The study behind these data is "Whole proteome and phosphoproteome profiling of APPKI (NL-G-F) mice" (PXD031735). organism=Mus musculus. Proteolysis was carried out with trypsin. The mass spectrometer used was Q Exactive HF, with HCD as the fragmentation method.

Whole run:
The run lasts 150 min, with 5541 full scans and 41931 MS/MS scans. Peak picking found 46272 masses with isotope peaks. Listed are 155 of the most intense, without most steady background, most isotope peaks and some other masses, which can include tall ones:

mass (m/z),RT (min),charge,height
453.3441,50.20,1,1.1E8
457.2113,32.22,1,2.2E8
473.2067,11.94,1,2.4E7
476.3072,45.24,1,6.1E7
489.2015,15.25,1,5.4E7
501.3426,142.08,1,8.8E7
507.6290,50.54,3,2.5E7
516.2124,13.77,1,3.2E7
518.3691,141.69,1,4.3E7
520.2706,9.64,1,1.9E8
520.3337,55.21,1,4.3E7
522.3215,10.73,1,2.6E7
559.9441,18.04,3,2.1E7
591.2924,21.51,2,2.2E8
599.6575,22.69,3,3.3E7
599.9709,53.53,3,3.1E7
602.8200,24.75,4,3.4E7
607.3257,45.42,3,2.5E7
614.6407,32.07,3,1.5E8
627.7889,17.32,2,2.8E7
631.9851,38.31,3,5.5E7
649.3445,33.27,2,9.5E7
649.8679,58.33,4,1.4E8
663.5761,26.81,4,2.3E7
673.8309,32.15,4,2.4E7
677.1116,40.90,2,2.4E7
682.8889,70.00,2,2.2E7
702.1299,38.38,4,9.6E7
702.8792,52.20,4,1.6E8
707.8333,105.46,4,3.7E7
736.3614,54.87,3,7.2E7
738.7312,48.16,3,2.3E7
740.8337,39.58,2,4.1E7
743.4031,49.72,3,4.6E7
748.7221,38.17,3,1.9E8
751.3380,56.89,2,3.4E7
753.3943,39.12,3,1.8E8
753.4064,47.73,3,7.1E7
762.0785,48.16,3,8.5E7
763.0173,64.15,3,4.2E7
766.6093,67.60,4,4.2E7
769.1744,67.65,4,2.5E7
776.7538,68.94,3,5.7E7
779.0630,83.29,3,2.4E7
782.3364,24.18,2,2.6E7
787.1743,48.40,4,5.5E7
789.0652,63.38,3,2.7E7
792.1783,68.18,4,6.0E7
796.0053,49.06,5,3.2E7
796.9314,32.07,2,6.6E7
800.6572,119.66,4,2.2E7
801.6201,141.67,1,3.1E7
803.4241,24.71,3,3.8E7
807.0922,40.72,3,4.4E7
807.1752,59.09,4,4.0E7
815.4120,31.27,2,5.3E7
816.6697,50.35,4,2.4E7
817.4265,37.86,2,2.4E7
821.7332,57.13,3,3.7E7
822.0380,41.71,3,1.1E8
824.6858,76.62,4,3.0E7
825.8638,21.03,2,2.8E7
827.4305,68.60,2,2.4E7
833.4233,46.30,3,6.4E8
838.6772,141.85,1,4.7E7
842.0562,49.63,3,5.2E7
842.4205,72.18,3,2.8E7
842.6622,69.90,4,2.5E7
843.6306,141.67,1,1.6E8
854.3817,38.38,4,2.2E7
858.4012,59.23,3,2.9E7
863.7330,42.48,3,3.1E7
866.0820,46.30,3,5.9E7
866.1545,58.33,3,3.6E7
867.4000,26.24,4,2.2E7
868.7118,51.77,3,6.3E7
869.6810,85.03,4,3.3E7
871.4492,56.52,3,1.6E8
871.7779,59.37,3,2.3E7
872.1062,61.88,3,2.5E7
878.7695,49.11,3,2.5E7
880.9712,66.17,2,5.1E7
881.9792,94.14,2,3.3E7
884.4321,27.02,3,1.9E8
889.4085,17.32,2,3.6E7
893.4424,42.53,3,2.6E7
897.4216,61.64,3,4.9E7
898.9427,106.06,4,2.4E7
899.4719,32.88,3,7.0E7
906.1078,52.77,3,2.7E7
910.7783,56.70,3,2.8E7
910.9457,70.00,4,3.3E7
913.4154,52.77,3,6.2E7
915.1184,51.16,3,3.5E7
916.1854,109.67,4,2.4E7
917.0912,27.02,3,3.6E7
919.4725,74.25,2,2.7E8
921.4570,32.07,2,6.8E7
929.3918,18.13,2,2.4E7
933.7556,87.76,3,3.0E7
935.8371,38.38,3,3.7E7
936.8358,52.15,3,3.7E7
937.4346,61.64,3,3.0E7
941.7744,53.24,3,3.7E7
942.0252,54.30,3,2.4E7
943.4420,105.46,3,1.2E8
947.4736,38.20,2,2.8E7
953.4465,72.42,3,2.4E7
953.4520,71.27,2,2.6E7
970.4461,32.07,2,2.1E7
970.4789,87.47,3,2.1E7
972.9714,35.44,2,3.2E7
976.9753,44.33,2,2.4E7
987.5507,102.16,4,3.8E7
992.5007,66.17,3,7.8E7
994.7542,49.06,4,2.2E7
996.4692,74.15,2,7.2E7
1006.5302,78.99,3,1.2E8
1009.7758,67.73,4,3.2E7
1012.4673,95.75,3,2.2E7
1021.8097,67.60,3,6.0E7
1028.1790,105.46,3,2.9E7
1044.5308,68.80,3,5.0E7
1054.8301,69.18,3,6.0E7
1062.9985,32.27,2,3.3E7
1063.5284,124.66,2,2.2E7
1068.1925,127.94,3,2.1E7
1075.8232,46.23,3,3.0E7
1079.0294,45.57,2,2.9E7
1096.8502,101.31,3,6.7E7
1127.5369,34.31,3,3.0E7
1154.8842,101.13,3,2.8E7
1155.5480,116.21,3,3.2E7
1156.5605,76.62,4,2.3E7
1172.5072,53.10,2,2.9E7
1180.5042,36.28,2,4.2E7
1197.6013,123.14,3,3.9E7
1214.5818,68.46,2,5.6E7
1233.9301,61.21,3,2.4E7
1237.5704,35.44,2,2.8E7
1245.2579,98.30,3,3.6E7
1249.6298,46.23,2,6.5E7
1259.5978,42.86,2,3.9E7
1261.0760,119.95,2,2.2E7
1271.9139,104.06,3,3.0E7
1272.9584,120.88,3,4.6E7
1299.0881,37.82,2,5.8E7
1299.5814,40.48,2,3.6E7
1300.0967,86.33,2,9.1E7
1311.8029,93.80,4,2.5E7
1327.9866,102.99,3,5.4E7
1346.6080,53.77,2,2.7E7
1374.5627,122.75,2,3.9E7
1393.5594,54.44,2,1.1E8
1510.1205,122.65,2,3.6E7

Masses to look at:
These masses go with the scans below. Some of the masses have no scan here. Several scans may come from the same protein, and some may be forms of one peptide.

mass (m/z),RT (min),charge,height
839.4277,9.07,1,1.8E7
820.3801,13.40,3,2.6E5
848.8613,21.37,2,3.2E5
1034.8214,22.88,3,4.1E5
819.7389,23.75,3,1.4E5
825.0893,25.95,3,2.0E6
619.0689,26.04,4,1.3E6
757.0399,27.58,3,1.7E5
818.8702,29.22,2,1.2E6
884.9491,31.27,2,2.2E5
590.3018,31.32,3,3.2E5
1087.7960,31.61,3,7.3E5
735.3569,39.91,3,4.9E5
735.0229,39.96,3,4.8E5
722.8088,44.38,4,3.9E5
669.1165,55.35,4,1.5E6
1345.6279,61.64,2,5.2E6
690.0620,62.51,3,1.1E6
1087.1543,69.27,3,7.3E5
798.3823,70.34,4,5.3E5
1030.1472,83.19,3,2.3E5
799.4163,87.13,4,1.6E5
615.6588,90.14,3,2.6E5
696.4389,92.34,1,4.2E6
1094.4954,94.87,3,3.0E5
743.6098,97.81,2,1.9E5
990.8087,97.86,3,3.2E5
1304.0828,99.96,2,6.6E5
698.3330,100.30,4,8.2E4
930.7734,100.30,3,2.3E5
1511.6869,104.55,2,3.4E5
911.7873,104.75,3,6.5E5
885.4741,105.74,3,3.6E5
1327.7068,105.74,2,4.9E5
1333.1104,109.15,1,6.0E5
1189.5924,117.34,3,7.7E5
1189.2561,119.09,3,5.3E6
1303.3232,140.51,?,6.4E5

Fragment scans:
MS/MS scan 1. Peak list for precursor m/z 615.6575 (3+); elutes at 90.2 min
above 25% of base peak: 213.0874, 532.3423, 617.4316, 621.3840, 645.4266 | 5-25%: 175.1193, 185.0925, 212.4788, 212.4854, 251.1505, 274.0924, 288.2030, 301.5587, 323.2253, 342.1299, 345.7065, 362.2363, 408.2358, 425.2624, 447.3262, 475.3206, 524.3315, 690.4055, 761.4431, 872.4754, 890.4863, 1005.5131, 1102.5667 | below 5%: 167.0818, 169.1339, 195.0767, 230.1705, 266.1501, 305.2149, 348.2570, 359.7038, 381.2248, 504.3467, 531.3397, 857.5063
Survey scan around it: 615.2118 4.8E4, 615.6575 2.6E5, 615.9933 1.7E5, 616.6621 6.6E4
Ranking:
1. (+304.21)-GLGLPDEAS(+79.97)PVHLR: 0.99
Annotation: 175.12 y1, 185.09 int. PD-CO, 213.09 int. PD, 251.15 int. HL, 288.20 y2, 305.21 tag ion, 342.13 int. PDE, 345.71 y6-H3PO4++, 362.24 b1, 381.22 y7-H3PO4++, 408.24 y3-NH3, 425.26 y3, 447.33 a2, 475.32 b2, 504.35 a3, 524.33 y4, 532.34 b3, 617.43 a4, 621.38 y5, 645.43 b4, 690.41 y6-H3PO4, 761.44 y7-H3PO4, 857.51 b6, 890.49 y8-H3PO4, 1005.51 y9-H3PO4, 1102.57 y10-H3PO4

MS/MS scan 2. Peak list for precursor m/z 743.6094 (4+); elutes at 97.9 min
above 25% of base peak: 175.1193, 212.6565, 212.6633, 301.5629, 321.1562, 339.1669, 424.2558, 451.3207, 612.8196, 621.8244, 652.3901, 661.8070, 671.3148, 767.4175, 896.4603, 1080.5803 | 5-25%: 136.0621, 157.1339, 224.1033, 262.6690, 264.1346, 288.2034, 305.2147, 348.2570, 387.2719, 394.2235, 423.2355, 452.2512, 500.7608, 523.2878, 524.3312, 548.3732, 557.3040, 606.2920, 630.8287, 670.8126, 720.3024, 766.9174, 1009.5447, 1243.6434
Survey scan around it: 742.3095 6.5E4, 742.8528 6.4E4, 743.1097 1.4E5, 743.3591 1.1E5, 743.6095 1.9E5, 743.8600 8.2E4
Ranking:
1. (+304.21)-RQES(+79.97)GSS(+79.97)LEPPSGLALEDGAHVLR isolated at M+2: 0.50
2. (+304.21)-RQES(+79.97)GS(+79.97)SLEPPSGLALEDGAHVLR isolated at M+2: 0.40
These differ only in where the modification sits.
Annotation for the first candidate: 175.12 y1, 262.67 y4++, 288.20 y2, 305.21 tag ion, 339.17 int. PPSG, 387.27 y3, 394.22 b4-H3PO4++, 452.25 int. PPSGL, 523.29 int. PPSGLA, 524.33 y4, 606.29 b8-H3PO4++, 652.39 y6, 670.81 b9-H3PO4++, 671.31 b9-H3PO4++ isotope, 767.42 y7, 896.46 y8, 1009.54 y9, 1080.58 y10

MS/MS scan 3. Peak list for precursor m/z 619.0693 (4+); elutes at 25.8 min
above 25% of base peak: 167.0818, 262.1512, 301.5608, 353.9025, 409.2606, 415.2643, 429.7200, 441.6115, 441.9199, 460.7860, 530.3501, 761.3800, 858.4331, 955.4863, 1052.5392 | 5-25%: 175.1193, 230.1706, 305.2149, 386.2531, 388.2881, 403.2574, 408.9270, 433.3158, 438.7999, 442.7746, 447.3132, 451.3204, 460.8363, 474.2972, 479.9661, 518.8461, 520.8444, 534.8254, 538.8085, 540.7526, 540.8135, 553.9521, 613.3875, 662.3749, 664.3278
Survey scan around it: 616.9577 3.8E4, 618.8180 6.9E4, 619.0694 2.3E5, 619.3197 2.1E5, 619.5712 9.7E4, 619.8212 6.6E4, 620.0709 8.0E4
Ranking:
1. (+304.21)-RK(+304.21)PS(+79.97)PS(+79.97)PPPPTATESR: 0.99
Annotation: 175.12 y1, 262.15 y2, 305.21 tag ion, 429.72 y8++, 438.80 b2-NH3++, 447.31 b2++, 530.35 b4-H3PO4++, 662.37 b6-H3PO4++, 664.33 y6, 761.38 y7, 858.43 y8, 955.49 y9, 1052.54 y10

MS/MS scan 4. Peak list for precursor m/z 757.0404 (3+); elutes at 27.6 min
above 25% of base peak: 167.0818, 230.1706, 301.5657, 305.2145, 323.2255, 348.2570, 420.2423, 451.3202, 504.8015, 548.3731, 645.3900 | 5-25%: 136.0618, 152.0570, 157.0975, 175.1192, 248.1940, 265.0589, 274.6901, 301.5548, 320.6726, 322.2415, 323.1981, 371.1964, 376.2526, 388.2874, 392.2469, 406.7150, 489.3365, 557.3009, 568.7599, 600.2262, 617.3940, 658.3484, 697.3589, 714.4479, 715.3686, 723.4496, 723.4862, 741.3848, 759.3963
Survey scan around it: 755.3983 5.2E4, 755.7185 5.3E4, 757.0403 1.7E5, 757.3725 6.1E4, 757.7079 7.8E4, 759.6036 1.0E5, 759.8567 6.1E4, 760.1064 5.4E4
Ranking:
1. (+304.21)-DHTTPSENGDVPS(+79.97)PK(+304.21): 0.99
Annotation: 265.06 int. PS(+79.97), 274.69 y2++, 305.21 tag ion, 320.67 b3-H2O++, 371.20 b4-H2O++, 392.25 a1, 406.72 y4++, 420.24 b1, 451.32 y1, 548.37 y2, 557.30 b2, 600.23 int. PSENGD, 617.39 y3-H3PO4, 658.35 b3, 697.36 y3-H2O, 714.45 y4-H3PO4, 715.37 y3, 741.38 b4-H2O, 759.40 b4

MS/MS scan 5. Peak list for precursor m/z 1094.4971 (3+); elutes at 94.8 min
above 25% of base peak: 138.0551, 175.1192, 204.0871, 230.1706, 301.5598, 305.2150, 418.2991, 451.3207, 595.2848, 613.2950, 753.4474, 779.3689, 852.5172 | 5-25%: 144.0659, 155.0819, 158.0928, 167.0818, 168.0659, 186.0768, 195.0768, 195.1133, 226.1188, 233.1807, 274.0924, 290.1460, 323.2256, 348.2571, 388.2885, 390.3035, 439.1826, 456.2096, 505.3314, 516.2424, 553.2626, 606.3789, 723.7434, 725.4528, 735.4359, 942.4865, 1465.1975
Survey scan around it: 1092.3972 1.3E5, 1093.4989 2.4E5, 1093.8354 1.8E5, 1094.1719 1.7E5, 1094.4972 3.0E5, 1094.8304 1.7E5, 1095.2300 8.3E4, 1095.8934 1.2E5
Ranking:
1. (+304.21)-LSTFVPYQDRGGQEPAGAGS(+79.97)PS(+79.97)PPEDR isolated at M+2: 0.70
2. (+304.21)-LSTFVPYQ(+0.98)DRGGQEPAGAGS(+79.97)PS(+79.97)PPEDR isolated at M+1: 0.05
3. (+304.21)-LSTFVPYQDRGGQ(+0.98)EPAGAGS(+79.97)PS(+79.97)PPEDR isolated at M+1: 0.05
4. (+304.21)-LSTFVPY(+79.97)QDRGGQEPAGAGSPS(+79.97)PPEDR isolated at M+2: 0.05
Annotation for the first candidate: 158.09 y1-NH3, 175.12 y1, 195.11 int. PP, 226.12 int. PAG, 290.15 y2, 305.22 tag ion, 390.30 a1, 418.30 b1, 439.18 int. PPED, 505.33 b2, 516.24 y4, 595.28 y5-H2O, 606.38 b3, 613.30 y5, 725.45 a4, 735.44 b4-H2O, 753.45 b4, 779.37 y7-H3PO4, 852.52 b5

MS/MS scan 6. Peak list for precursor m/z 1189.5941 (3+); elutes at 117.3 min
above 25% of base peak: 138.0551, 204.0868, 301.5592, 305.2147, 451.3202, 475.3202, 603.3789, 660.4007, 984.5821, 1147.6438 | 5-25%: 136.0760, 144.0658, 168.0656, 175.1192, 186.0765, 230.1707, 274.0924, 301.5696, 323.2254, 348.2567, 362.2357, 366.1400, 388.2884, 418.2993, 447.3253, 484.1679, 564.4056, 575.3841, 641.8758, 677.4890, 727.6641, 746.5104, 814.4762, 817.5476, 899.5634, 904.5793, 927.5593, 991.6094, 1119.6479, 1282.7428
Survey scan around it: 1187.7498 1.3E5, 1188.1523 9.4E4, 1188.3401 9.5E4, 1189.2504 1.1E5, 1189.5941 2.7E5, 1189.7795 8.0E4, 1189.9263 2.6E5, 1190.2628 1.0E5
Ranking:
1. (+304.21)-GLQGPGLGYPTS(+79.97)STEDLQPGHSSAS(+79.97)LIK(+304.21) isolated at M+1: 0.30
2. (+304.21)-GLQGPGLGYPTSS(+79.97)TEDLQPGHSSAS(+79.97)LIK(+304.21) isolated at M+1: 0.25
3. (+304.21)-GLQGPGLGYPT(+79.97)SSTEDLQPGHSSAS(+79.97)LIK(+304.21) isolated at M+1: 0.20
4. (+304.21)-GLQGPGLGYPTSST(+79.97)EDLQPGHSSAS(+79.97)LIK(+304.21) isolated at M+1: 0.20
These differ only in where the modification sits.
Annotation for the first candidate: 136.08 imm Y, 305.21 tag ion, 362.24 b1, 447.33 a2, 451.32 y1, 475.32 b2, 564.41 y2, 575.38 a3, 603.38 b3, 641.88 y10-H3PO4++, 660.40 b4, 677.49 y3, 746.51 y4-H3PO4, 814.48 b6, 817.55 y5-H3PO4, 899.56 a7, 904.58 y6-H3PO4, 927.56 b7, 984.58 b8, 991.61 y7-H3PO4, 1119.65 a9, 1147.64 b9, 1282.74 y10-H3PO4

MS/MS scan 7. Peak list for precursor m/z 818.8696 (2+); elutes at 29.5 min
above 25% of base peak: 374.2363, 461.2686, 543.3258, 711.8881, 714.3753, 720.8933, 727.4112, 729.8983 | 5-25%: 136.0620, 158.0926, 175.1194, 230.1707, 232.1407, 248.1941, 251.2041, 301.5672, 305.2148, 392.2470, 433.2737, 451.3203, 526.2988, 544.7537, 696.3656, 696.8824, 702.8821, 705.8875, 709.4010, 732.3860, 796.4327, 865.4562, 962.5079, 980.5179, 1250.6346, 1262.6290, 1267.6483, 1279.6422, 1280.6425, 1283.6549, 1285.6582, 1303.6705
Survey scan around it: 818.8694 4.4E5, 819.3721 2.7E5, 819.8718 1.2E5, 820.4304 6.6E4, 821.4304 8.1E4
Ranking:
1. (+304.21)-SS(+79.97)PSS(+79.97)PSPTLGR: 0.50
2. (+304.21)-SS(+79.97)PSSPS(+79.97)PTLGR: 0.35
These differ only in where the modification sits.
Annotation for the first candidate: 158.09 y1-NH3, 175.12 y1, 232.14 y2, 305.21 tag ion, 392.25 b1, 461.27 b2-H3PO4, 526.30 y5-NH3, 543.33 y5, 709.40 y7-H2O, 727.41 y7, 796.43 y8-H3PO4, 980.52 y10-H3PO4

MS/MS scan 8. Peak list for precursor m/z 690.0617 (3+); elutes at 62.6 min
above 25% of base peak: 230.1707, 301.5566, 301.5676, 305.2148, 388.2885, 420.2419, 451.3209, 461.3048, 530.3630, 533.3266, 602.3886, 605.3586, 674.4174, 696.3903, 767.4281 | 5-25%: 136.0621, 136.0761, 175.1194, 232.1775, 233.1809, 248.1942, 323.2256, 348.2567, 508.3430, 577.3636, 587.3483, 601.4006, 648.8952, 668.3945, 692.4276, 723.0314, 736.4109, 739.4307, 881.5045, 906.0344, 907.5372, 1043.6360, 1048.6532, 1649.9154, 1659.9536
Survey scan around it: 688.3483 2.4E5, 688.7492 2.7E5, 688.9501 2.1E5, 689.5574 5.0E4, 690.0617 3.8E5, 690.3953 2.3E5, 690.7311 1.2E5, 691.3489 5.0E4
Ranking:
1. (+304.21)-DLYAPK(+304.21)PS(+79.97)GK(+304.21): 0.99
Annotation: 136.08 imm Y, 305.21 tag ion, 420.24 b1, 451.32 y1, 508.34 y2, 530.36 int. PK(+304.21), 533.33 b2, 577.36 y3-H3PO4, 601.40 int. APK(+304.21), 602.39 y6-H3PO4++, 648.90 b6++, 668.39 a3, 674.42 y4-H3PO4, 696.39 b3, 739.43 a4, 767.43 b4

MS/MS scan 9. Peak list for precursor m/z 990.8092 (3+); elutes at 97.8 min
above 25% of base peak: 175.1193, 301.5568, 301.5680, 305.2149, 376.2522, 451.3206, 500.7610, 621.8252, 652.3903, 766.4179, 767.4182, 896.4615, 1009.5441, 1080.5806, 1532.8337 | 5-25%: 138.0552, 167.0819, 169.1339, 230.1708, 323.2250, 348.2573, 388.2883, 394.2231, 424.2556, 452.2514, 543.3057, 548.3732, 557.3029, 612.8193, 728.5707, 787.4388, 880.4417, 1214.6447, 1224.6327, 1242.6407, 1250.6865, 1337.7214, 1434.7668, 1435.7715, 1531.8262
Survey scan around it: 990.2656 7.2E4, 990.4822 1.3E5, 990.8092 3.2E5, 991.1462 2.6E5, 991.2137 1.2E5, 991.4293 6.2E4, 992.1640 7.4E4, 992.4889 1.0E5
Ranking:
1. (+304.21)-RQES(+79.97)GS(+79.97)SLEPPSGLALEDGAHVLR isolated at M+1: 0.45
2. (+304.21)-RQES(+79.97)GSS(+79.97)LEPPSGLALEDGAHVLR isolated at M+1: 0.40
These differ only in where the modification sits.
Annotation for the first candidate: 175.12 y1, 305.21 tag ion, 394.22 b4-H3PO4++, 452.25 int. PPSGL, 652.39 y6, 766.42 y15++, 767.42 y7, 787.44 b4-H3PO4, 896.46 y8, 1009.54 y9, 1080.58 y10, 1250.69 y12, 1337.72 y13, 1434.77 y14, 1435.77 y14 isotope, 1531.83 y15, 1532.83 y15 isotope

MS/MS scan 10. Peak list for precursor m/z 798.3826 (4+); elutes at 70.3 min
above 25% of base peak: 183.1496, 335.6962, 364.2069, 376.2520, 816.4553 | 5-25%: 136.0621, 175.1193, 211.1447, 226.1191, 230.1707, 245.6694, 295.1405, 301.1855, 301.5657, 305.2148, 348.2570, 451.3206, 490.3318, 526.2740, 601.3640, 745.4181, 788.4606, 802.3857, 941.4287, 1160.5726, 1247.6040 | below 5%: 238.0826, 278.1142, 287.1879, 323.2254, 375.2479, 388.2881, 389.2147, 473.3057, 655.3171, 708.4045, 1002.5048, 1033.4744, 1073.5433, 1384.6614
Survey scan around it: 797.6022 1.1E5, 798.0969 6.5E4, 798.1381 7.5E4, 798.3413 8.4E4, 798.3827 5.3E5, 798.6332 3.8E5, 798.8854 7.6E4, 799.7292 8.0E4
Ranking:
1. (+304.21)-APQSGAPLPSS(+79.97)GNEQHSSASIFEHVDR isolated at M+1: 0.85
2. (+304.21)-APQSGAPLPS(+79.97)SGNEQHSSASIFEHVDR isolated at M+1: 0.15
These differ only in where the modification sits.
Annotation for the first candidate: 175.12 y1, 183.15 int. PL-CO, 211.14 int. PL, 226.12 int. PQ, 305.21 tag ion, 348.26 a1, 376.25 b1, 389.21 y3, 473.31 b2, 526.27 y4, 601.36 b3, 655.32 y5, 745.42 b5, 788.46 a6, 802.39 y6, 816.46 b6, 941.43 y17-H3PO4++, 1002.50 y8, 1033.47 y19-H3PO4++, 1073.54 y9, 1160.57 y10, 1247.60 y11, 1384.66 y12

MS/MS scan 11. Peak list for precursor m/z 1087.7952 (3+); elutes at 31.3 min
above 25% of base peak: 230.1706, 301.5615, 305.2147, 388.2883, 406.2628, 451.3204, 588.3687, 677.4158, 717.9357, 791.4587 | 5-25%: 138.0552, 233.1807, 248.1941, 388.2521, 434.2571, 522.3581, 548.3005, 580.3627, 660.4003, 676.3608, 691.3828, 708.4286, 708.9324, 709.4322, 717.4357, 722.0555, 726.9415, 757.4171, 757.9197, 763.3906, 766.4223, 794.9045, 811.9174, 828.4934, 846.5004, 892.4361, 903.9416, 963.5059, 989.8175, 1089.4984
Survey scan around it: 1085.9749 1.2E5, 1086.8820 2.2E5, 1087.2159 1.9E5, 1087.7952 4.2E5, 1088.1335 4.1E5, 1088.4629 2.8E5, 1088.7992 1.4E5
Ranking:
1. (+304.21)-ENQSEGK(+304.21)GS(+79.97)DS(+79.97)DS(+79.97)EGDNPEK(+304.21): 0.95
Annotation: 305.21 tag ion, 406.26 a1, 434.26 b1, 451.32 y1, 548.30 b2, 580.36 y2, 676.36 b3, 677.42 y3, 691.38 b7++, 763.39 b4, 791.46 y4, 811.92 b10-H3PO4++, 892.44 b5, 963.51 y6

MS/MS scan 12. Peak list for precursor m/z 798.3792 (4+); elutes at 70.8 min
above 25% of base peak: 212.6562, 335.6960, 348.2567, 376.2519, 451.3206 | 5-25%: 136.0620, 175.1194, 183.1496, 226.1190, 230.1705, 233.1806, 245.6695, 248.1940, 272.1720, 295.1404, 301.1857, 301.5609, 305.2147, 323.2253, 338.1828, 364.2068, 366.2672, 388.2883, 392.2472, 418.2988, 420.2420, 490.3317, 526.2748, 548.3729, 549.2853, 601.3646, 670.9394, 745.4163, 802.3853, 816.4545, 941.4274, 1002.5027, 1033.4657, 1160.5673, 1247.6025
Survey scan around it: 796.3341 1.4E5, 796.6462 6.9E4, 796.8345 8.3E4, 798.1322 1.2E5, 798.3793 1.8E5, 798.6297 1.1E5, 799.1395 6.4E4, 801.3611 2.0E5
Ranking:
1. (+304.21)-APQSGAPLPSS(+79.97)GNEQHSSASIFEHVDR isolated at M+1: 0.70
2. (+304.21)-APQSGAPLPS(+79.97)SGNEQHSSASIFEHVDR isolated at M+1: 0.10
3. (+304.21)-APQSGAPLPSSGNEQHS(+79.97)SASIFEHVDR isolated at M+1: 0.05
These differ only in where the modification sits.
Annotation for the first candidate: 175.12 y1, 226.12 int. GAP, 305.21 tag ion, 348.26 a1, 376.25 b1, 526.27 y4, 601.36 b3, 745.42 b5, 802.39 y6, 816.45 b6, 941.43 y17-H3PO4++, 1002.50 y8, 1033.47 y19-H3PO4++, 1160.57 y10, 1247.60 y11

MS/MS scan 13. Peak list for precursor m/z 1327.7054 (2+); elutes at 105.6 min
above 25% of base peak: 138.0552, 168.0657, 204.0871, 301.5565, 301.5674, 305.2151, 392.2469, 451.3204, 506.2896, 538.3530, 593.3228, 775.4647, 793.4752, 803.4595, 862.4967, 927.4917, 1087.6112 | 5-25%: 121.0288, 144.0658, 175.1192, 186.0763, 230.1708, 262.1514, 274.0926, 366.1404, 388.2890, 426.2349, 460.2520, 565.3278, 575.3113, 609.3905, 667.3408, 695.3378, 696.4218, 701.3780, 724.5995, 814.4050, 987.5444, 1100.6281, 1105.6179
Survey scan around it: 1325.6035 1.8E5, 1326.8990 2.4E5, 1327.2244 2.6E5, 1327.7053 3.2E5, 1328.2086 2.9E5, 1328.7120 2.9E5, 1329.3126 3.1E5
Ranking:
1. (+304.21)-SNSPLPSIQLQPQS(+79.97)PSASK(+304.21): 0.99
Annotation: 305.22 tag ion, 392.25 b1, 426.23 int. PSIQ, 451.32 y1, 506.29 b2, 538.35 y2, 565.33 a3, 575.31 b3-H2O, 593.32 b3, 609.39 y3, 696.42 y4, 775.46 y5-H2O, 793.48 y5, 803.46 b5, 862.50 y6-H3PO4, 987.54 b7, 1087.61 y8-H3PO4, 1100.63 b8

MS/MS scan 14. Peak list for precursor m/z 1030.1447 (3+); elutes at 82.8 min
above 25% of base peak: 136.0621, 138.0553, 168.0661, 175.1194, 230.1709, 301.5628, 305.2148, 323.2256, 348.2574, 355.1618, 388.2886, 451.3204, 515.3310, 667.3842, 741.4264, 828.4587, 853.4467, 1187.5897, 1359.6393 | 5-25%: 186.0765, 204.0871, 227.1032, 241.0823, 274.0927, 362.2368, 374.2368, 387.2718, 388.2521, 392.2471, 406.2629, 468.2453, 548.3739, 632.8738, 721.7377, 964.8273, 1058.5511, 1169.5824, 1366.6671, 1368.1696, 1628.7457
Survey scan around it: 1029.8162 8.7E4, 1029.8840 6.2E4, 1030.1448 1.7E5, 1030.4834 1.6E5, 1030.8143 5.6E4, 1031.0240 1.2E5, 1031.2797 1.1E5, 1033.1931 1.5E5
Ranking:
1. (+304.21)-TLK(+304.21)ES(+79.97)DS(+79.97)AEGDETESPEQLVR: 0.85
2. (+304.21)-T(+79.97)LK(+304.21)ESDS(+79.97)AEGDETESPEQLVR: 0.10
These differ only in where the modification sits.
Annotation for the first candidate: 175.12 y1, 305.21 tag ion, 355.16 int. PEQ, 387.27 y3, 406.26 b1, 468.25 int. PEQL, 515.33 y4, 632.87 b6-H3PO4++, 741.43 y6, 828.46 y7, 1058.55 y9, 1169.58 y10-H2O, 1187.59 y10, 1359.64 y12, 1628.75 y15-H3PO4

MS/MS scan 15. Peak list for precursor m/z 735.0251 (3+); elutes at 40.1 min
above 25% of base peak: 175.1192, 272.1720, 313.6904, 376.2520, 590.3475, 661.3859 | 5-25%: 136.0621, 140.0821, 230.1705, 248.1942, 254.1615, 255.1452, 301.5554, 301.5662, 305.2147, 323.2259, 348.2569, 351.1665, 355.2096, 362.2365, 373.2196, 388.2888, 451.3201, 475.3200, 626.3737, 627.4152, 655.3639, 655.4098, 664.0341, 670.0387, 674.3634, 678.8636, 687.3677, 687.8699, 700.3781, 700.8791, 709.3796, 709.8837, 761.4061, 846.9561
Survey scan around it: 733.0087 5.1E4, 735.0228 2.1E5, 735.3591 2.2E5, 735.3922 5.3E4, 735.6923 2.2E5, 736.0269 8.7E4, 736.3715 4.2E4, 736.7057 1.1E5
Ranking:
1. (+304.21)-AVDAPPSSVTS(+79.97)T(+79.97)PRTPR: 0.25
2. (+304.21)-AVDAPPS(+79.97)SVTST(+79.97)PRTPR: 0.25
3. (+304.21)-AVDAPPSS(+79.97)VTST(+79.97)PRTPR: 0.25
4. (+304.21)-AVDAPPSSVT(+79.97)ST(+79.97)PRTPR: 0.10
These differ only in where the modification sits.
Annotation for the first candidate: 175.12 y1, 254.16 y2-H2O, 255.15 y2-NH3, 272.17 y2, 305.21 tag ion, 313.69 y5++, 348.26 a1, 355.21 y3-H2O, 373.22 y3, 376.25 b1, 475.32 b2, 590.35 b3, 626.37 y5, 661.39 b4

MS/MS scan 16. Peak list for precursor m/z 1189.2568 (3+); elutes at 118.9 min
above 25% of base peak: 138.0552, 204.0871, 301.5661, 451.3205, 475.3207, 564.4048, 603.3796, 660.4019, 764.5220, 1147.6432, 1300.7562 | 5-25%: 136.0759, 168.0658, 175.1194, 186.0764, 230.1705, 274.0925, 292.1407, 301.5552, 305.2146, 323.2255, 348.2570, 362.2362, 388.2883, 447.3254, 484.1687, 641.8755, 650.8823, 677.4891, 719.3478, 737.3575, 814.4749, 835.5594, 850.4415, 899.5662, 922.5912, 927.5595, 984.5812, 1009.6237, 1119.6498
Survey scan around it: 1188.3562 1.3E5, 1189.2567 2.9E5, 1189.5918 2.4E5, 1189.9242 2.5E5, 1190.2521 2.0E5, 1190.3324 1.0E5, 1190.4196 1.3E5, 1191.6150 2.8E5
Ranking:
1. (+304.21)-GLQGPGLGYPTS(+79.97)S(+79.97)TEDLQPGHSSASLIK(+304.21): 0.30
2. (+304.21)-GLQGPGLGYPTS(+79.97)ST(+79.97)EDLQPGHSSASLIK(+304.21): 0.15
3. (+304.21)-GLQGPGLGYPTSS(+79.97)T(+79.97)EDLQPGHSSASLIK(+304.21): 0.15
4. (+304.21)-GLQGPGLGYPT(+79.97)S(+79.97)STEDLQPGHSSASLIK(+304.21): 0.15
These differ only in where the modification sits.
Annotation for the first candidate: 136.08 imm Y, 292.14 int. PGH, 305.21 tag ion, 362.24 b1, 447.33 a2, 451.32 y1, 475.32 b2, 564.40 y2, 603.38 b3, 641.88 y10-H2O++, 650.88 y10++, 660.40 b4, 677.49 y3, 764.52 y4, 814.47 b6, 835.56 y5, 899.57 a7, 922.59 y6, 927.56 b7, 984.58 b8, 1009.62 y7, 1119.65 a9, 1147.64 b9, 1300.76 y10

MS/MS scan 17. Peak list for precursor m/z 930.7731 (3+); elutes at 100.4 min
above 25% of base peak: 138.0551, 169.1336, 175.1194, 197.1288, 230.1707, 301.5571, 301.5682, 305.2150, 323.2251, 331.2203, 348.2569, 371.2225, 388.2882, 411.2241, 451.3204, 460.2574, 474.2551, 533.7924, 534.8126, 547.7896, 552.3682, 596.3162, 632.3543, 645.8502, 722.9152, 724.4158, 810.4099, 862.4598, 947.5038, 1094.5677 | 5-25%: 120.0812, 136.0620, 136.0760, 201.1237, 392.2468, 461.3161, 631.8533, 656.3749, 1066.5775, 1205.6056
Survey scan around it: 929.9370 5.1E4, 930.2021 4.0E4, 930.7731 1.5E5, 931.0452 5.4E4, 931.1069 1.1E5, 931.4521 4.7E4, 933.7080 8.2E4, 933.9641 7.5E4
Ranking:
1. (+304.21)-RGHYEFPVVDDLS(+79.97)S(+79.97)GDTK(+304.21): 0.99
Annotation: 120.08 imm F, 136.08 imm Y, 169.13 int. PV-CO, 197.13 int. PV, 305.22 tag ion, 411.22 int. PVVD, 451.32 y1, 461.32 b1, 474.26 b5++, 547.79 b6++, 552.37 y2, 596.32 b7++, 645.85 b8++, 724.42 y4, 810.41 b11++, 947.50 b5, 1066.58 a6, 1094.57 b6

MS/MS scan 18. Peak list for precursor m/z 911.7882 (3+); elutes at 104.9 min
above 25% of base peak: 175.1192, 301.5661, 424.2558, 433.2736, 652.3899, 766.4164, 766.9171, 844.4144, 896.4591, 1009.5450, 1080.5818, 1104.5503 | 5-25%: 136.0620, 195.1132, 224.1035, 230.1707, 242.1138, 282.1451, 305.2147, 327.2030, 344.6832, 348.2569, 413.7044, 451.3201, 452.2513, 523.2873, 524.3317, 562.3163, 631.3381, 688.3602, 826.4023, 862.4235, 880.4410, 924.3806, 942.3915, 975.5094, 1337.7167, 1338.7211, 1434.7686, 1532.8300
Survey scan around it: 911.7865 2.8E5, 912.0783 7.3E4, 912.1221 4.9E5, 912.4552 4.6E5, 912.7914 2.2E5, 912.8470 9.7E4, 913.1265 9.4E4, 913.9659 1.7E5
Ranking:
1. (+304.21)-QES(+79.97)GSSLEPPSGLALEDGAHVLR: 0.90
2. (+304.21)-QESGSS(+79.97)LEPPSGLALEDGAHVLR: 0.05
These differ only in where the modification sits.
Annotation for the first candidate: 175.12 y1, 195.11 int. PP, 224.10 int. PSG-H2O, 242.11 int. PSG, 282.15 int. PPS, 305.21 tag ion, 433.27 b1, 452.25 int. PPSGL, 523.29 int. PPSGLA, 524.33 y4, 562.32 b2, 631.34 b3-H3PO4, 652.39 y6, 688.36 b4-H3PO4, 766.42 y15++, 766.92 y15++ isotope, 862.42 b6-H3PO4, 896.46 y8, 942.39 b6-H2O, 975.51 b7-H3PO4, 1009.55 y9, 1080.58 y10, 1104.55 b8-H3PO4, 1337.72 y13, 1338.72 y13 isotope, 1434.77 y14

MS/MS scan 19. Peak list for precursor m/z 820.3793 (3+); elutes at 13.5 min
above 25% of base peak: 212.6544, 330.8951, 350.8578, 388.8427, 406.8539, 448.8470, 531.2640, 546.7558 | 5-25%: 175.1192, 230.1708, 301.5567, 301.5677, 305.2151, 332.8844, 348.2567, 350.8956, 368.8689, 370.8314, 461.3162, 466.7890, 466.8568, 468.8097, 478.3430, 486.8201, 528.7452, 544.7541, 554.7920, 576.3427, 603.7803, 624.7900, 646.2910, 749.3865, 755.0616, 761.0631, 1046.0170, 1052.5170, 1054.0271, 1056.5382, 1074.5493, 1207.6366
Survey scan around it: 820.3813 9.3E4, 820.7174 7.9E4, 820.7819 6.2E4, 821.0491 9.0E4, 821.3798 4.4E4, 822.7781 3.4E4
Ranking:
1. (+304.21)-RDNS(+79.97)S(+79.97)IDK(+304.21)EDNQNR: 0.90
Annotation: 175.12 y1, 305.22 tag ion, 461.32 b1, 531.26 y4, 576.34 b2, 646.29 y5, 1207.64 y7

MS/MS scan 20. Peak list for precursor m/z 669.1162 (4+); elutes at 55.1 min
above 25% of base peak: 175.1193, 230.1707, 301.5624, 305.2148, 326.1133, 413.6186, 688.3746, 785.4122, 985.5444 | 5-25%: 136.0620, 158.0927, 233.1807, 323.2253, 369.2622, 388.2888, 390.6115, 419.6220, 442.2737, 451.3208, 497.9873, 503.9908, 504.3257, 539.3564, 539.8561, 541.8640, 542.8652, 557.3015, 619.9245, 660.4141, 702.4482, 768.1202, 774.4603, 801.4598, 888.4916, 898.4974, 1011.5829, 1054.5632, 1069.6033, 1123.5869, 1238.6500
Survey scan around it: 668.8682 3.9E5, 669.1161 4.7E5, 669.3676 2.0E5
Ranking:
1. (+304.21)-K(+304.21)K(+304.21)S(+79.97)PSS(+79.97)PSLGSLQQR isolated at M+1: 0.95
Annotation: 158.09 y1-NH3, 175.12 y1, 305.21 tag ion, 369.26 b1++, 390.61 b2+++, 619.92 b3-H3PO4++, 688.37 y6, 801.46 y7, 888.49 y8, 985.54 y9, 1054.56 y10-H3PO4, 1238.65 y12-H3PO4

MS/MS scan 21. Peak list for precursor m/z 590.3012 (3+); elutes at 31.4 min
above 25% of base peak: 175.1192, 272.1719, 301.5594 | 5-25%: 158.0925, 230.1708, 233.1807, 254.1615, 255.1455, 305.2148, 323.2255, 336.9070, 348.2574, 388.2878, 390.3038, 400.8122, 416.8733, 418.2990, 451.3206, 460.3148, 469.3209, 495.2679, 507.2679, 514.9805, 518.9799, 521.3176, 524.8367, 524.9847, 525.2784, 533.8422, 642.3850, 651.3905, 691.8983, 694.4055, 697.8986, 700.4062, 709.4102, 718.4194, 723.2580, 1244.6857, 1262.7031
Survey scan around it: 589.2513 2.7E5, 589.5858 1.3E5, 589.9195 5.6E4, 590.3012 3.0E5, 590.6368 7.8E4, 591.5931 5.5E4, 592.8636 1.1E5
Ranking:
1. (+304.21)-IK(+304.21)S(+79.97)EPSS(+79.97)PR: 0.90
2. (+304.21)-IK(+304.21)S(+79.97)EPS(+79.97)SPR: 0.05
These differ only in where the modification sits.
Annotation for the first candidate: 158.09 y1-NH3, 175.12 y1, 254.16 y2-H2O, 255.15 y2-NH3, 272.17 y2, 305.21 tag ion, 390.30 a1, 418.30 b1, 460.31 b3-H3PO4++, 524.84 b4-H3PO4++, 525.28 y5-H3PO4

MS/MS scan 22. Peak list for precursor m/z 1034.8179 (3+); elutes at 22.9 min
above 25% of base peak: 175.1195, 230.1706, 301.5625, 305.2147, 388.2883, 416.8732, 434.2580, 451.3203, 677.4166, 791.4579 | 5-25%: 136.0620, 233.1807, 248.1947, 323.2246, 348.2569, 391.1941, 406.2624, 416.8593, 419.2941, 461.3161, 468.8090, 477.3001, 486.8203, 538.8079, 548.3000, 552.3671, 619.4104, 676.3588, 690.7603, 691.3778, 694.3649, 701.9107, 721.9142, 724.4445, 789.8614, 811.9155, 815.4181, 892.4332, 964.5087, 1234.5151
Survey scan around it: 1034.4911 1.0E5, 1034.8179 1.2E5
Ranking:
1. (+304.21)-ENQSEGK(+304.21)GS(+79.97)DSDSEGDNPEK(+304.21) isolated at M+1: 0.65
2. (+304.21)-ENQSEGK(+304.21)GSDSDS(+79.97)EGDNPEK(+304.21) isolated at M+1: 0.10
3. (+304.21)-ENQSEGK(+304.21)GSDS(+79.97)DSEGDNPEK(+304.21) isolated at M+1: 0.10
These differ only in where the modification sits.
Annotation for the first candidate: 305.21 tag ion, 406.26 a1, 434.26 b1, 451.32 y1, 548.30 b2, 676.36 b3, 677.42 y3, 691.38 b7++, 791.46 y4, 811.92 b10-H3PO4++, 892.43 b5

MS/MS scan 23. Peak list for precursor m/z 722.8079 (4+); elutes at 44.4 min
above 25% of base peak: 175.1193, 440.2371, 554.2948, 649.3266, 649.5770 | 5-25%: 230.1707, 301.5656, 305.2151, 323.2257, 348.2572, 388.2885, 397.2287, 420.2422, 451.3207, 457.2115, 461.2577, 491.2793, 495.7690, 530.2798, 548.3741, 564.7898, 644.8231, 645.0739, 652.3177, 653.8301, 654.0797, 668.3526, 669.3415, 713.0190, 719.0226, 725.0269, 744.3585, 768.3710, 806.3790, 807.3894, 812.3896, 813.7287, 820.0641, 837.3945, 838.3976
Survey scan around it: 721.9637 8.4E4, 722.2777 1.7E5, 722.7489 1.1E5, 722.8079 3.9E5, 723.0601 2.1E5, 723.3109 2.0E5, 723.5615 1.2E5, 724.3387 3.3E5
Ranking:
1. (+304.21)-TSGSRQS(+79.97)S(+79.97)S(+79.97)ETELRWPDHQR: 0.70
2. (+304.21)-TSGSRQS(+79.97)S(+79.97)SET(+79.97)ELRWPDHQR: 0.10
These differ only in where the modification sits.
Annotation for the first candidate: 175.12 y1, 305.22 tag ion, 397.23 b5++, 440.24 y3, 461.26 b6++, 495.77 b7-H3PO4++, 554.29 y8++, 652.32 y5, 669.34 y10++, 768.37 y12-H3PO4++, 838.40 y6

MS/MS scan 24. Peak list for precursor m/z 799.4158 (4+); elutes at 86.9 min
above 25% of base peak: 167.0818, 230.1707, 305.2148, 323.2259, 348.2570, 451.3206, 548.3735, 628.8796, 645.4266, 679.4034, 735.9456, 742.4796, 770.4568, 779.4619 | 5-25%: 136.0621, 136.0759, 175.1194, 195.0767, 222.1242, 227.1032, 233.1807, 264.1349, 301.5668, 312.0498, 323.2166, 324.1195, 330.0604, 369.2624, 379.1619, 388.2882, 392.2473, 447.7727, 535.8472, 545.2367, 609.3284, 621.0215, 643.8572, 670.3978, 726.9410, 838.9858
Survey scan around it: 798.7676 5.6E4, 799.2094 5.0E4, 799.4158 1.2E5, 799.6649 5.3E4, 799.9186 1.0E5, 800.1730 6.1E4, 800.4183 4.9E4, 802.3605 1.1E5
Ranking:
1. (+304.21)-K(+304.21)VSFADTISHPS(+79.97)PETS(+79.97)PPPK(+304.21): 0.30
2. (+304.21)-K(+304.21)VSFADTIS(+79.97)HPSPETS(+79.97)PPPK(+304.21): 0.20
3. (+304.21)-K(+304.21)VSFADT(+79.97)ISHPSPETS(+79.97)PPPK(+304.21): 0.10
4. (+304.21)-K(+304.21)VSFADTIS(+79.97)HPS(+79.97)PETSPPPK(+304.21): 0.10
These differ only in where the modification sits.
Annotation for the first candidate: 227.10 int. PE, 305.21 tag ion, 323.22 y3++, 369.26 b1++, 451.32 y1, 535.85 b4++, 548.37 y2, 628.88 b6++, 645.43 y3, 670.40 b7-H2O++, 679.40 b7++, 726.94 b8-H2O++, 735.95 b8++, 742.48 y4, 770.46 b9-H2O++, 779.46 b9++, 838.99 b10-H2O++

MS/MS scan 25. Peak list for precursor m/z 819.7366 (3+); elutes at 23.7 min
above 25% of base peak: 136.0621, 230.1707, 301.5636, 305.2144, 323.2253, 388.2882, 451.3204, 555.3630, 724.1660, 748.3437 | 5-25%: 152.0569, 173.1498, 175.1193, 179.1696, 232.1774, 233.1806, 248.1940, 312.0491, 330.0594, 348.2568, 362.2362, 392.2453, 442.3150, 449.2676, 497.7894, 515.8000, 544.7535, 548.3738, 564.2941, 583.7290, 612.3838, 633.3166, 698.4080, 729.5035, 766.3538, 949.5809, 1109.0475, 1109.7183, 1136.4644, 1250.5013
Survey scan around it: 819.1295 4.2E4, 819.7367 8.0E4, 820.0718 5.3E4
Ranking:
1. (+304.21)-GSDSDS(+79.97)EGDNPEK(+304.21)K(+304.21): 0.75
2. (+304.21)-GSDS(+79.97)DSEGDNPEK(+304.21)K(+304.21): 0.20
These differ only in where the modification sits.
Annotation for the first candidate: 305.21 tag ion, 362.24 b1, 442.32 y2++, 449.27 b2, 451.32 y1, 555.36 y4++, 564.29 b3, 612.38 y5++, 633.32 b4-H2O, 698.41 y7++, 748.34 b5-H2O, 766.35 b5, 1109.72 y4, 1136.46 b9-H3PO4, 1250.50 b10-H3PO4

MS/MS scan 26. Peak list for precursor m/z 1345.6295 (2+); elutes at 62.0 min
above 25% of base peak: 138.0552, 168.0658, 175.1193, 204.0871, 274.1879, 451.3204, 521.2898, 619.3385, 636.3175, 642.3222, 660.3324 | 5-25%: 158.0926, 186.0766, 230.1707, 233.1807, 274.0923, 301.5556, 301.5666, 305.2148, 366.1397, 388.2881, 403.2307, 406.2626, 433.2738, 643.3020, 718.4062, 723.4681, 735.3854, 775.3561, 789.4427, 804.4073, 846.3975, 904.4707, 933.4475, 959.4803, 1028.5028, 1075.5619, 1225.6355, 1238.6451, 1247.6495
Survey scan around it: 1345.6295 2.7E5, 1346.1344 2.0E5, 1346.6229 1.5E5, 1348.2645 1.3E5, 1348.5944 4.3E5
Ranking:
1. (+304.21)-TDDVS(+79.97)EK(+304.21)TS(+79.97)LADQEEVR: 0.75
2. (+304.21)-TDDVS(+79.97)EK(+304.21)T(+79.97)SLADQEEVR: 0.10
3. (+304.21)-TDDVSEK(+304.21)T(+79.97)S(+79.97)LADQEEVR: 0.10
These differ only in where the modification sits.
Annotation for the first candidate: 158.09 y1-NH3, 175.12 y1, 274.19 y2, 305.21 tag ion, 403.23 y3, 406.26 b1, 521.29 b2, 636.32 b3, 642.32 y5-H2O, 643.30 y5-NH3, 660.33 y5, 735.39 b4, 775.36 y6, 804.41 b5-H3PO4, 846.40 y7, 933.45 b6-H3PO4, 959.48 y8, 1028.50 y9-H3PO4

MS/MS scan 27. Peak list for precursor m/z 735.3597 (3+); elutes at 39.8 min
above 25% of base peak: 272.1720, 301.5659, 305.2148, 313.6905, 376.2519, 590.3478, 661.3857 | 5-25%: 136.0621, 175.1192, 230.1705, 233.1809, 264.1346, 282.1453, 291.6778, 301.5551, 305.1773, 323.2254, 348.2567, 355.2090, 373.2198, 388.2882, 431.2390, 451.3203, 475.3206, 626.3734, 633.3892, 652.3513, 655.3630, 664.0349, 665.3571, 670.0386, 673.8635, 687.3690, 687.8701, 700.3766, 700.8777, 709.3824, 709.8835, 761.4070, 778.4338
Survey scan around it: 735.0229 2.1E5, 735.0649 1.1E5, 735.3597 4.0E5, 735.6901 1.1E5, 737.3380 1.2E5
Ranking:
1. (+304.21)-AVDAPPSSVTS(+79.97)T(+79.97)PRTPR isolated at M+1: 0.25
2. (+304.21)-AVDAPPS(+79.97)SVTST(+79.97)PRTPR isolated at M+1: 0.25
3. (+304.21)-AVDAPPSS(+79.97)VTST(+79.97)PRTPR isolated at M+1: 0.20
4. (+304.21)-AVDAPPSSVT(+79.97)ST(+79.97)PRTPR isolated at M+1: 0.10
These differ only in where the modification sits.
Annotation for the first candidate: 175.12 y1, 264.13 int. PPS-H2O, 272.17 y2, 282.15 int. PPS, 305.18 y5-NH3++, 305.21 tag ion, 313.69 y5++, 348.26 a1, 355.21 y3-H2O, 373.22 y3, 376.25 b1, 475.32 b2, 590.35 b3, 626.37 y5, 633.39 a4, 661.39 b4

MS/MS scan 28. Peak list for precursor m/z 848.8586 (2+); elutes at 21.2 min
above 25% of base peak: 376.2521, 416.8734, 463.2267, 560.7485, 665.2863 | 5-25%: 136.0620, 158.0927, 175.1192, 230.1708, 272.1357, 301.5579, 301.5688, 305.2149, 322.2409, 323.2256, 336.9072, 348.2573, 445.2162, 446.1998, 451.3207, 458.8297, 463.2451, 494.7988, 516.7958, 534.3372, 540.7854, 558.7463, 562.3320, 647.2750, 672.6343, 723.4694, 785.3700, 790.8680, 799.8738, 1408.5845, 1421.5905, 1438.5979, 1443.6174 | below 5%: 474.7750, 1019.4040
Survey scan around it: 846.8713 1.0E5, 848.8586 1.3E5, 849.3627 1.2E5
Ranking:
1. (+304.21)-AWSS(+79.97)TDSDSSNR: 0.50
2. (+304.21)-AWS(+79.97)STDSDSSNR: 0.30
3. (+304.21)-AWSST(+79.97)DSDSSNR: 0.15
These differ only in where the modification sits.
Annotation for the first candidate: 158.09 y1-NH3, 175.12 y1, 272.14 y2-NH3, 305.21 tag ion, 348.26 a1, 376.25 b1, 445.22 y4-H2O, 446.20 y4-NH3, 463.23 y4, 534.34 a2, 562.33 b2, 647.28 y6-H2O, 665.29 y6, 799.87 p-H3PO4++

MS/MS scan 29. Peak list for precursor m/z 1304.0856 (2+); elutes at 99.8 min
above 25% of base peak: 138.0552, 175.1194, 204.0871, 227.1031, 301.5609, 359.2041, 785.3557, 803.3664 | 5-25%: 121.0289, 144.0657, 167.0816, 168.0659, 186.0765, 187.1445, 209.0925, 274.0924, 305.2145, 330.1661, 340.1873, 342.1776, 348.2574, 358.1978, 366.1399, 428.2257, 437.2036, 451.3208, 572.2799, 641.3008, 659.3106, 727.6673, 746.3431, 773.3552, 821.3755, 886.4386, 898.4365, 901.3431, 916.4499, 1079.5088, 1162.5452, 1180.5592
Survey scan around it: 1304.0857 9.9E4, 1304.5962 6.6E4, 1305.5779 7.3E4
Ranking:
1. (+42.01)-TTLDSNNNTGGVITYIGSSGSS(+79.97)PSR: 0.98
Annotation: 144.07 b1, 175.12 y1, 227.10 b2-H2O, 330.17 int. TLD, 340.19 b3-H2O, 342.18 y3-NH3, 358.20 b3, 359.20 y3, 428.23 y4-H3PO4, 572.28 y6-H3PO4, 659.31 y7-H3PO4, 746.34 y8-H3PO4, 803.37 y9-H3PO4, 901.34 y9, 916.45 y10-H3PO4, 1079.51 y11-H3PO4, 1180.56 y12-H3PO4

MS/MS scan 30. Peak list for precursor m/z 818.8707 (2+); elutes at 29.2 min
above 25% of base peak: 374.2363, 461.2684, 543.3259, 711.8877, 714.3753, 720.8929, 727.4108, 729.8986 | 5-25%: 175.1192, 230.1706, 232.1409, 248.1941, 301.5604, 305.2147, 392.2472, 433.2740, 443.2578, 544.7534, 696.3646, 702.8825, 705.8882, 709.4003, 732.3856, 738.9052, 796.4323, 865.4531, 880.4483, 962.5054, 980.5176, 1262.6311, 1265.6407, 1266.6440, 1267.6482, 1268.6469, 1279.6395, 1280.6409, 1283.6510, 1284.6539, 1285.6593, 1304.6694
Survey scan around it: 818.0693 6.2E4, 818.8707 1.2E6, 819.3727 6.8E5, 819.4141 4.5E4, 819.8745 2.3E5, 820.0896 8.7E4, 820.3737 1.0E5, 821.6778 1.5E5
Ranking:
1. (+304.21)-SS(+79.97)PSS(+79.97)PSPTLGR: 0.55
2. (+304.21)-SS(+79.97)PSSPS(+79.97)PTLGR: 0.35
These differ only in where the modification sits.
Annotation for the first candidate: 175.12 y1, 232.14 y2, 305.21 tag ion, 392.25 b1, 461.27 b2-H3PO4, 543.33 y5, 709.40 y7-H2O, 727.41 y7, 796.43 y8-H3PO4, 980.52 y10-H3PO4

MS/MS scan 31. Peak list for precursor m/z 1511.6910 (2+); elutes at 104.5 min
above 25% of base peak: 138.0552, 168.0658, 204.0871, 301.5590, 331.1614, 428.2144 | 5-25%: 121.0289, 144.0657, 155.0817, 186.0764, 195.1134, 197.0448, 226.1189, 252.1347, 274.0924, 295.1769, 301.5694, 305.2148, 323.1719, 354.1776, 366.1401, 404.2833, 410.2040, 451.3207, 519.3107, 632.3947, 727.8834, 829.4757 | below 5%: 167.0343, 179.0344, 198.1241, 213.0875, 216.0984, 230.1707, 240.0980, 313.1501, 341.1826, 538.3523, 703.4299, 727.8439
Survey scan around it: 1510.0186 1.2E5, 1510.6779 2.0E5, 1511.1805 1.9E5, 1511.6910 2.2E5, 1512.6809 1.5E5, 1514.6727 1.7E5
Ranking:
1. [+304.2071]-VDLAGSPEQEAS[+79.9663]GLPDPQQQC[+58.0055]PPGAS isolated at M+2: 0.40
2. [+304.2071]-VDLAGS[+79.9663]PEQEASGLPDPQQQC[+58.0055]PPGAS isolated at M+2: 0.20
These differ only in where the modification sits.
Annotation for the first candidate: 216.10 y3-H2O, 226.12 int. PGA, 252.13 int. PPG, 305.21 tag ion, 313.15 y4-H2O, 323.17 int. PPGA, 331.16 y4, 354.18 int. PQQ, 404.28 b1, 410.20 y5-H2O, 428.21 y5, 519.31 b2, 632.39 b3, 703.43 b4, 829.48 b6-H2O

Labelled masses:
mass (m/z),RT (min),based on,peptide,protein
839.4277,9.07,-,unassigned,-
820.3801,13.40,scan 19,(+304.21)-RDNS(+79.97)S(+79.97)IDK(+304.21)EDNQNR,Arpp21
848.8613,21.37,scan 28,(+304.21)-AWSS(+79.97)TDSDSSNR (site uncertain),Arpp21
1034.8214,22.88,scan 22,(+304.21)-ENQSEGK(+304.21)GS(+79.97)DSDSEGDNPEK(+304.21) isolated at M+1 (site uncertain),Vps4a
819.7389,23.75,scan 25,(+304.21)-GSDSDS(+79.97)EGDNPEK(+304.21)K(+304.21) (site uncertain),Vps4a
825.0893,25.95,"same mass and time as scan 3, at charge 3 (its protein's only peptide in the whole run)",(+304.21)-RK(+304.21)PS(+79.97)PS(+79.97)PPPPTATESR,Smarcc1 (rests on one peptide)
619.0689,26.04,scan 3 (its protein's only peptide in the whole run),(+304.21)-RK(+304.21)PS(+79.97)PS(+79.97)PPPPTATESR,Smarcc1 (rests on one peptide)
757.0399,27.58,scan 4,(+304.21)-DHTTPSENGDVPS(+79.97)PK(+304.21),Kiaa1549
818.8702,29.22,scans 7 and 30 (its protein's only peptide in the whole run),(+304.21)-SS(+79.97)PSS(+79.97)PSPTLGR (site uncertain),Tmem245 (rests on one peptide)
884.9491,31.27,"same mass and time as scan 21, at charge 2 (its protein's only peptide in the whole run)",(+304.21)-IK(+304.21)S(+79.97)EPSS(+79.97)PR (site uncertain),Zfpm2 (rests on one peptide)
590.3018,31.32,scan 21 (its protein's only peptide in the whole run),(+304.21)-IK(+304.21)S(+79.97)EPSS(+79.97)PR (site uncertain),Zfpm2 (rests on one peptide)
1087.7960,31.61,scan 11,(+304.21)-ENQSEGK(+304.21)GS(+79.97)DS(+79.97)DS(+79.97)EGDNPEK(+304.21),Vps4a
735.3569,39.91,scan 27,(+304.21)-AVDAPPSSVTS(+79.97)T(+79.97)PRTPR isolated at M+1 (site uncertain),Clip3
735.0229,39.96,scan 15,(+304.21)-AVDAPPSSVTS(+79.97)T(+79.97)PRTPR (site uncertain),Clip3
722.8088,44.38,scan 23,(+304.21)-TSGSRQS(+79.97)S(+79.97)S(+79.97)ETELRWPDHQR (uncertain),"Arpp21, if the peptide is right"
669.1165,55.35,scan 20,(+304.21)-K(+304.21)K(+304.21)S(+79.97)PSS(+79.97)PSLGSLQQR isolated at M+1,Clip3
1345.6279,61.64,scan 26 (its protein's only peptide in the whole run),(+304.21)-TDDVS(+79.97)EK(+304.21)TS(+79.97)LADQEEVR (site uncertain),Atp8a1 (rests on one peptide)
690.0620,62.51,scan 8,(+304.21)-DLYAPK(+304.21)PS(+79.97)GK(+304.21),Pcdh1
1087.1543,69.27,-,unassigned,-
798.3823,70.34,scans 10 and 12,(+304.21)-APQSGAPLPSS(+79.97)GNEQHSSASIFEHVDR isolated at M+1 (site uncertain),Kiaa1549
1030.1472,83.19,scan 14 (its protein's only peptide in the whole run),(+304.21)-TLK(+304.21)ES(+79.97)DS(+79.97)AEGDETESPEQLVR (site uncertain),Dennd1a (rests on one peptide)
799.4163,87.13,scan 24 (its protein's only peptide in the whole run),(+304.21)-K(+304.21)VSFADTISHPS(+79.97)PETS(+79.97)PPPK(+304.21) (only a guess),"Rpgrip1l, if the peptide is right (rests on one peptide)"
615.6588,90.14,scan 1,(+304.21)-GLGLPDEAS(+79.97)PVHLR,Plppr3
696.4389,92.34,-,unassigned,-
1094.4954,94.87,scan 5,(+304.21)-LSTFVPYQDRGGQEPAGAGS(+79.97)PS(+79.97)PPEDR isolated at M+2 (modification uncertain),Pcdh1
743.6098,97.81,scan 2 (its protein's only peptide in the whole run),(+304.21)-RQES(+79.97)GSS(+79.97)LEPPSGLALEDGAHVLR isolated at M+2 (site uncertain),Trappc10 (rests on one peptide)
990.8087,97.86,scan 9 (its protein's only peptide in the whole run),(+304.21)-RQES(+79.97)GS(+79.97)SLEPPSGLALEDGAHVLR isolated at M+1 (site uncertain),Trappc10 (rests on one peptide)
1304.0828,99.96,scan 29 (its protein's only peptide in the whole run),(+42.01)-TTLDSNNNTGGVITYIGSSGSS(+79.97)PSR,Nr1d1 (rests on one peptide)
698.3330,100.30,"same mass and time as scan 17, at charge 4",(+304.21)-RGHYEFPVVDDLS(+79.97)S(+79.97)GDTK(+304.21),Kiaa1549
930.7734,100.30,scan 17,(+304.21)-RGHYEFPVVDDLS(+79.97)S(+79.97)GDTK(+304.21),Kiaa1549
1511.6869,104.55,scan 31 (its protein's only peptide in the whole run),[+304.2071]-VDLAGSPEQEAS[+79.9663]GLPDPQQQC[+58.0055]PPGAS isolated at M+2 (only a guess),"Gpsm1, if the peptide is right (rests on one peptide)"
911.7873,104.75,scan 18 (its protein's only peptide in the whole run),(+304.21)-QES(+79.97)GSSLEPPSGLALEDGAHVLR (site uncertain),Trappc10 (rests on one peptide)
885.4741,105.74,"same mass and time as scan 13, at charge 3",(+304.21)-SNSPLPSIQLQPQS(+79.97)PSASK(+304.21),Pcdh1
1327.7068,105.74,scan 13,(+304.21)-SNSPLPSIQLQPQS(+79.97)PSASK(+304.21),Pcdh1
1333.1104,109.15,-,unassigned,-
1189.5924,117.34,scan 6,(+304.21)-GLQGPGLGYPTS(+79.97)STEDLQPGHSSAS(+79.97)LIK(+304.21) isolated at M+1 (site uncertain),Kiaa1549
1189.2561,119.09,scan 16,(+304.21)-GLQGPGLGYPTS(+79.97)S(+79.97)TEDLQPGHSSASLIK(+304.21) (only a guess),"Kiaa1549, if the peptide is right"
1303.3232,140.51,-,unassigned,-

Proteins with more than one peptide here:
- Scans 2, 9 and 18: 2 peptides of Trafficking protein particle complex subunit 10 (Trappc10, Q3TLI0). These scans cover residues 704-727 of its 1258 residues.
- Scans 4, 6, 10, 12 and 17: 4 peptides of UPF0606 protein KIAA1549 (Kiaa1549, Q68FD9). These scans cover residues 1372-1386, 1434-1460, 1531-1548 and 1892-1919 of its 1940 residues. Scan 16 may belong here too.
- Scans 5, 8 and 13: 3 peptides of Protocadherin 1 (Pcdh1, F7BJK1). These scans cover residues 734-743, 810-828 and 991-1017 of its 1077 residues.
- Scans 11, 22 and 25: 2 peptides of Vacuolar protein sorting-associated protein 4A (Vps4a, Q8VEJ9). These scans cover residues 87-107 of its 437 residues.
- Scans 15, 20 and 27: 2 peptides of CAP-Gly domain-containing linker protein 3 (Clip3, B9EHT4). These scans cover residues 363-379 and 397-411 of its 547 residues.
- Scans 19 and 28: 2 peptides of cAMP-regulated phosphoprotein 21 (Arpp21, Q9DCB4). These scans cover residues 253-266 and 359-370 of its 807 residues. Scan 23 may belong here too.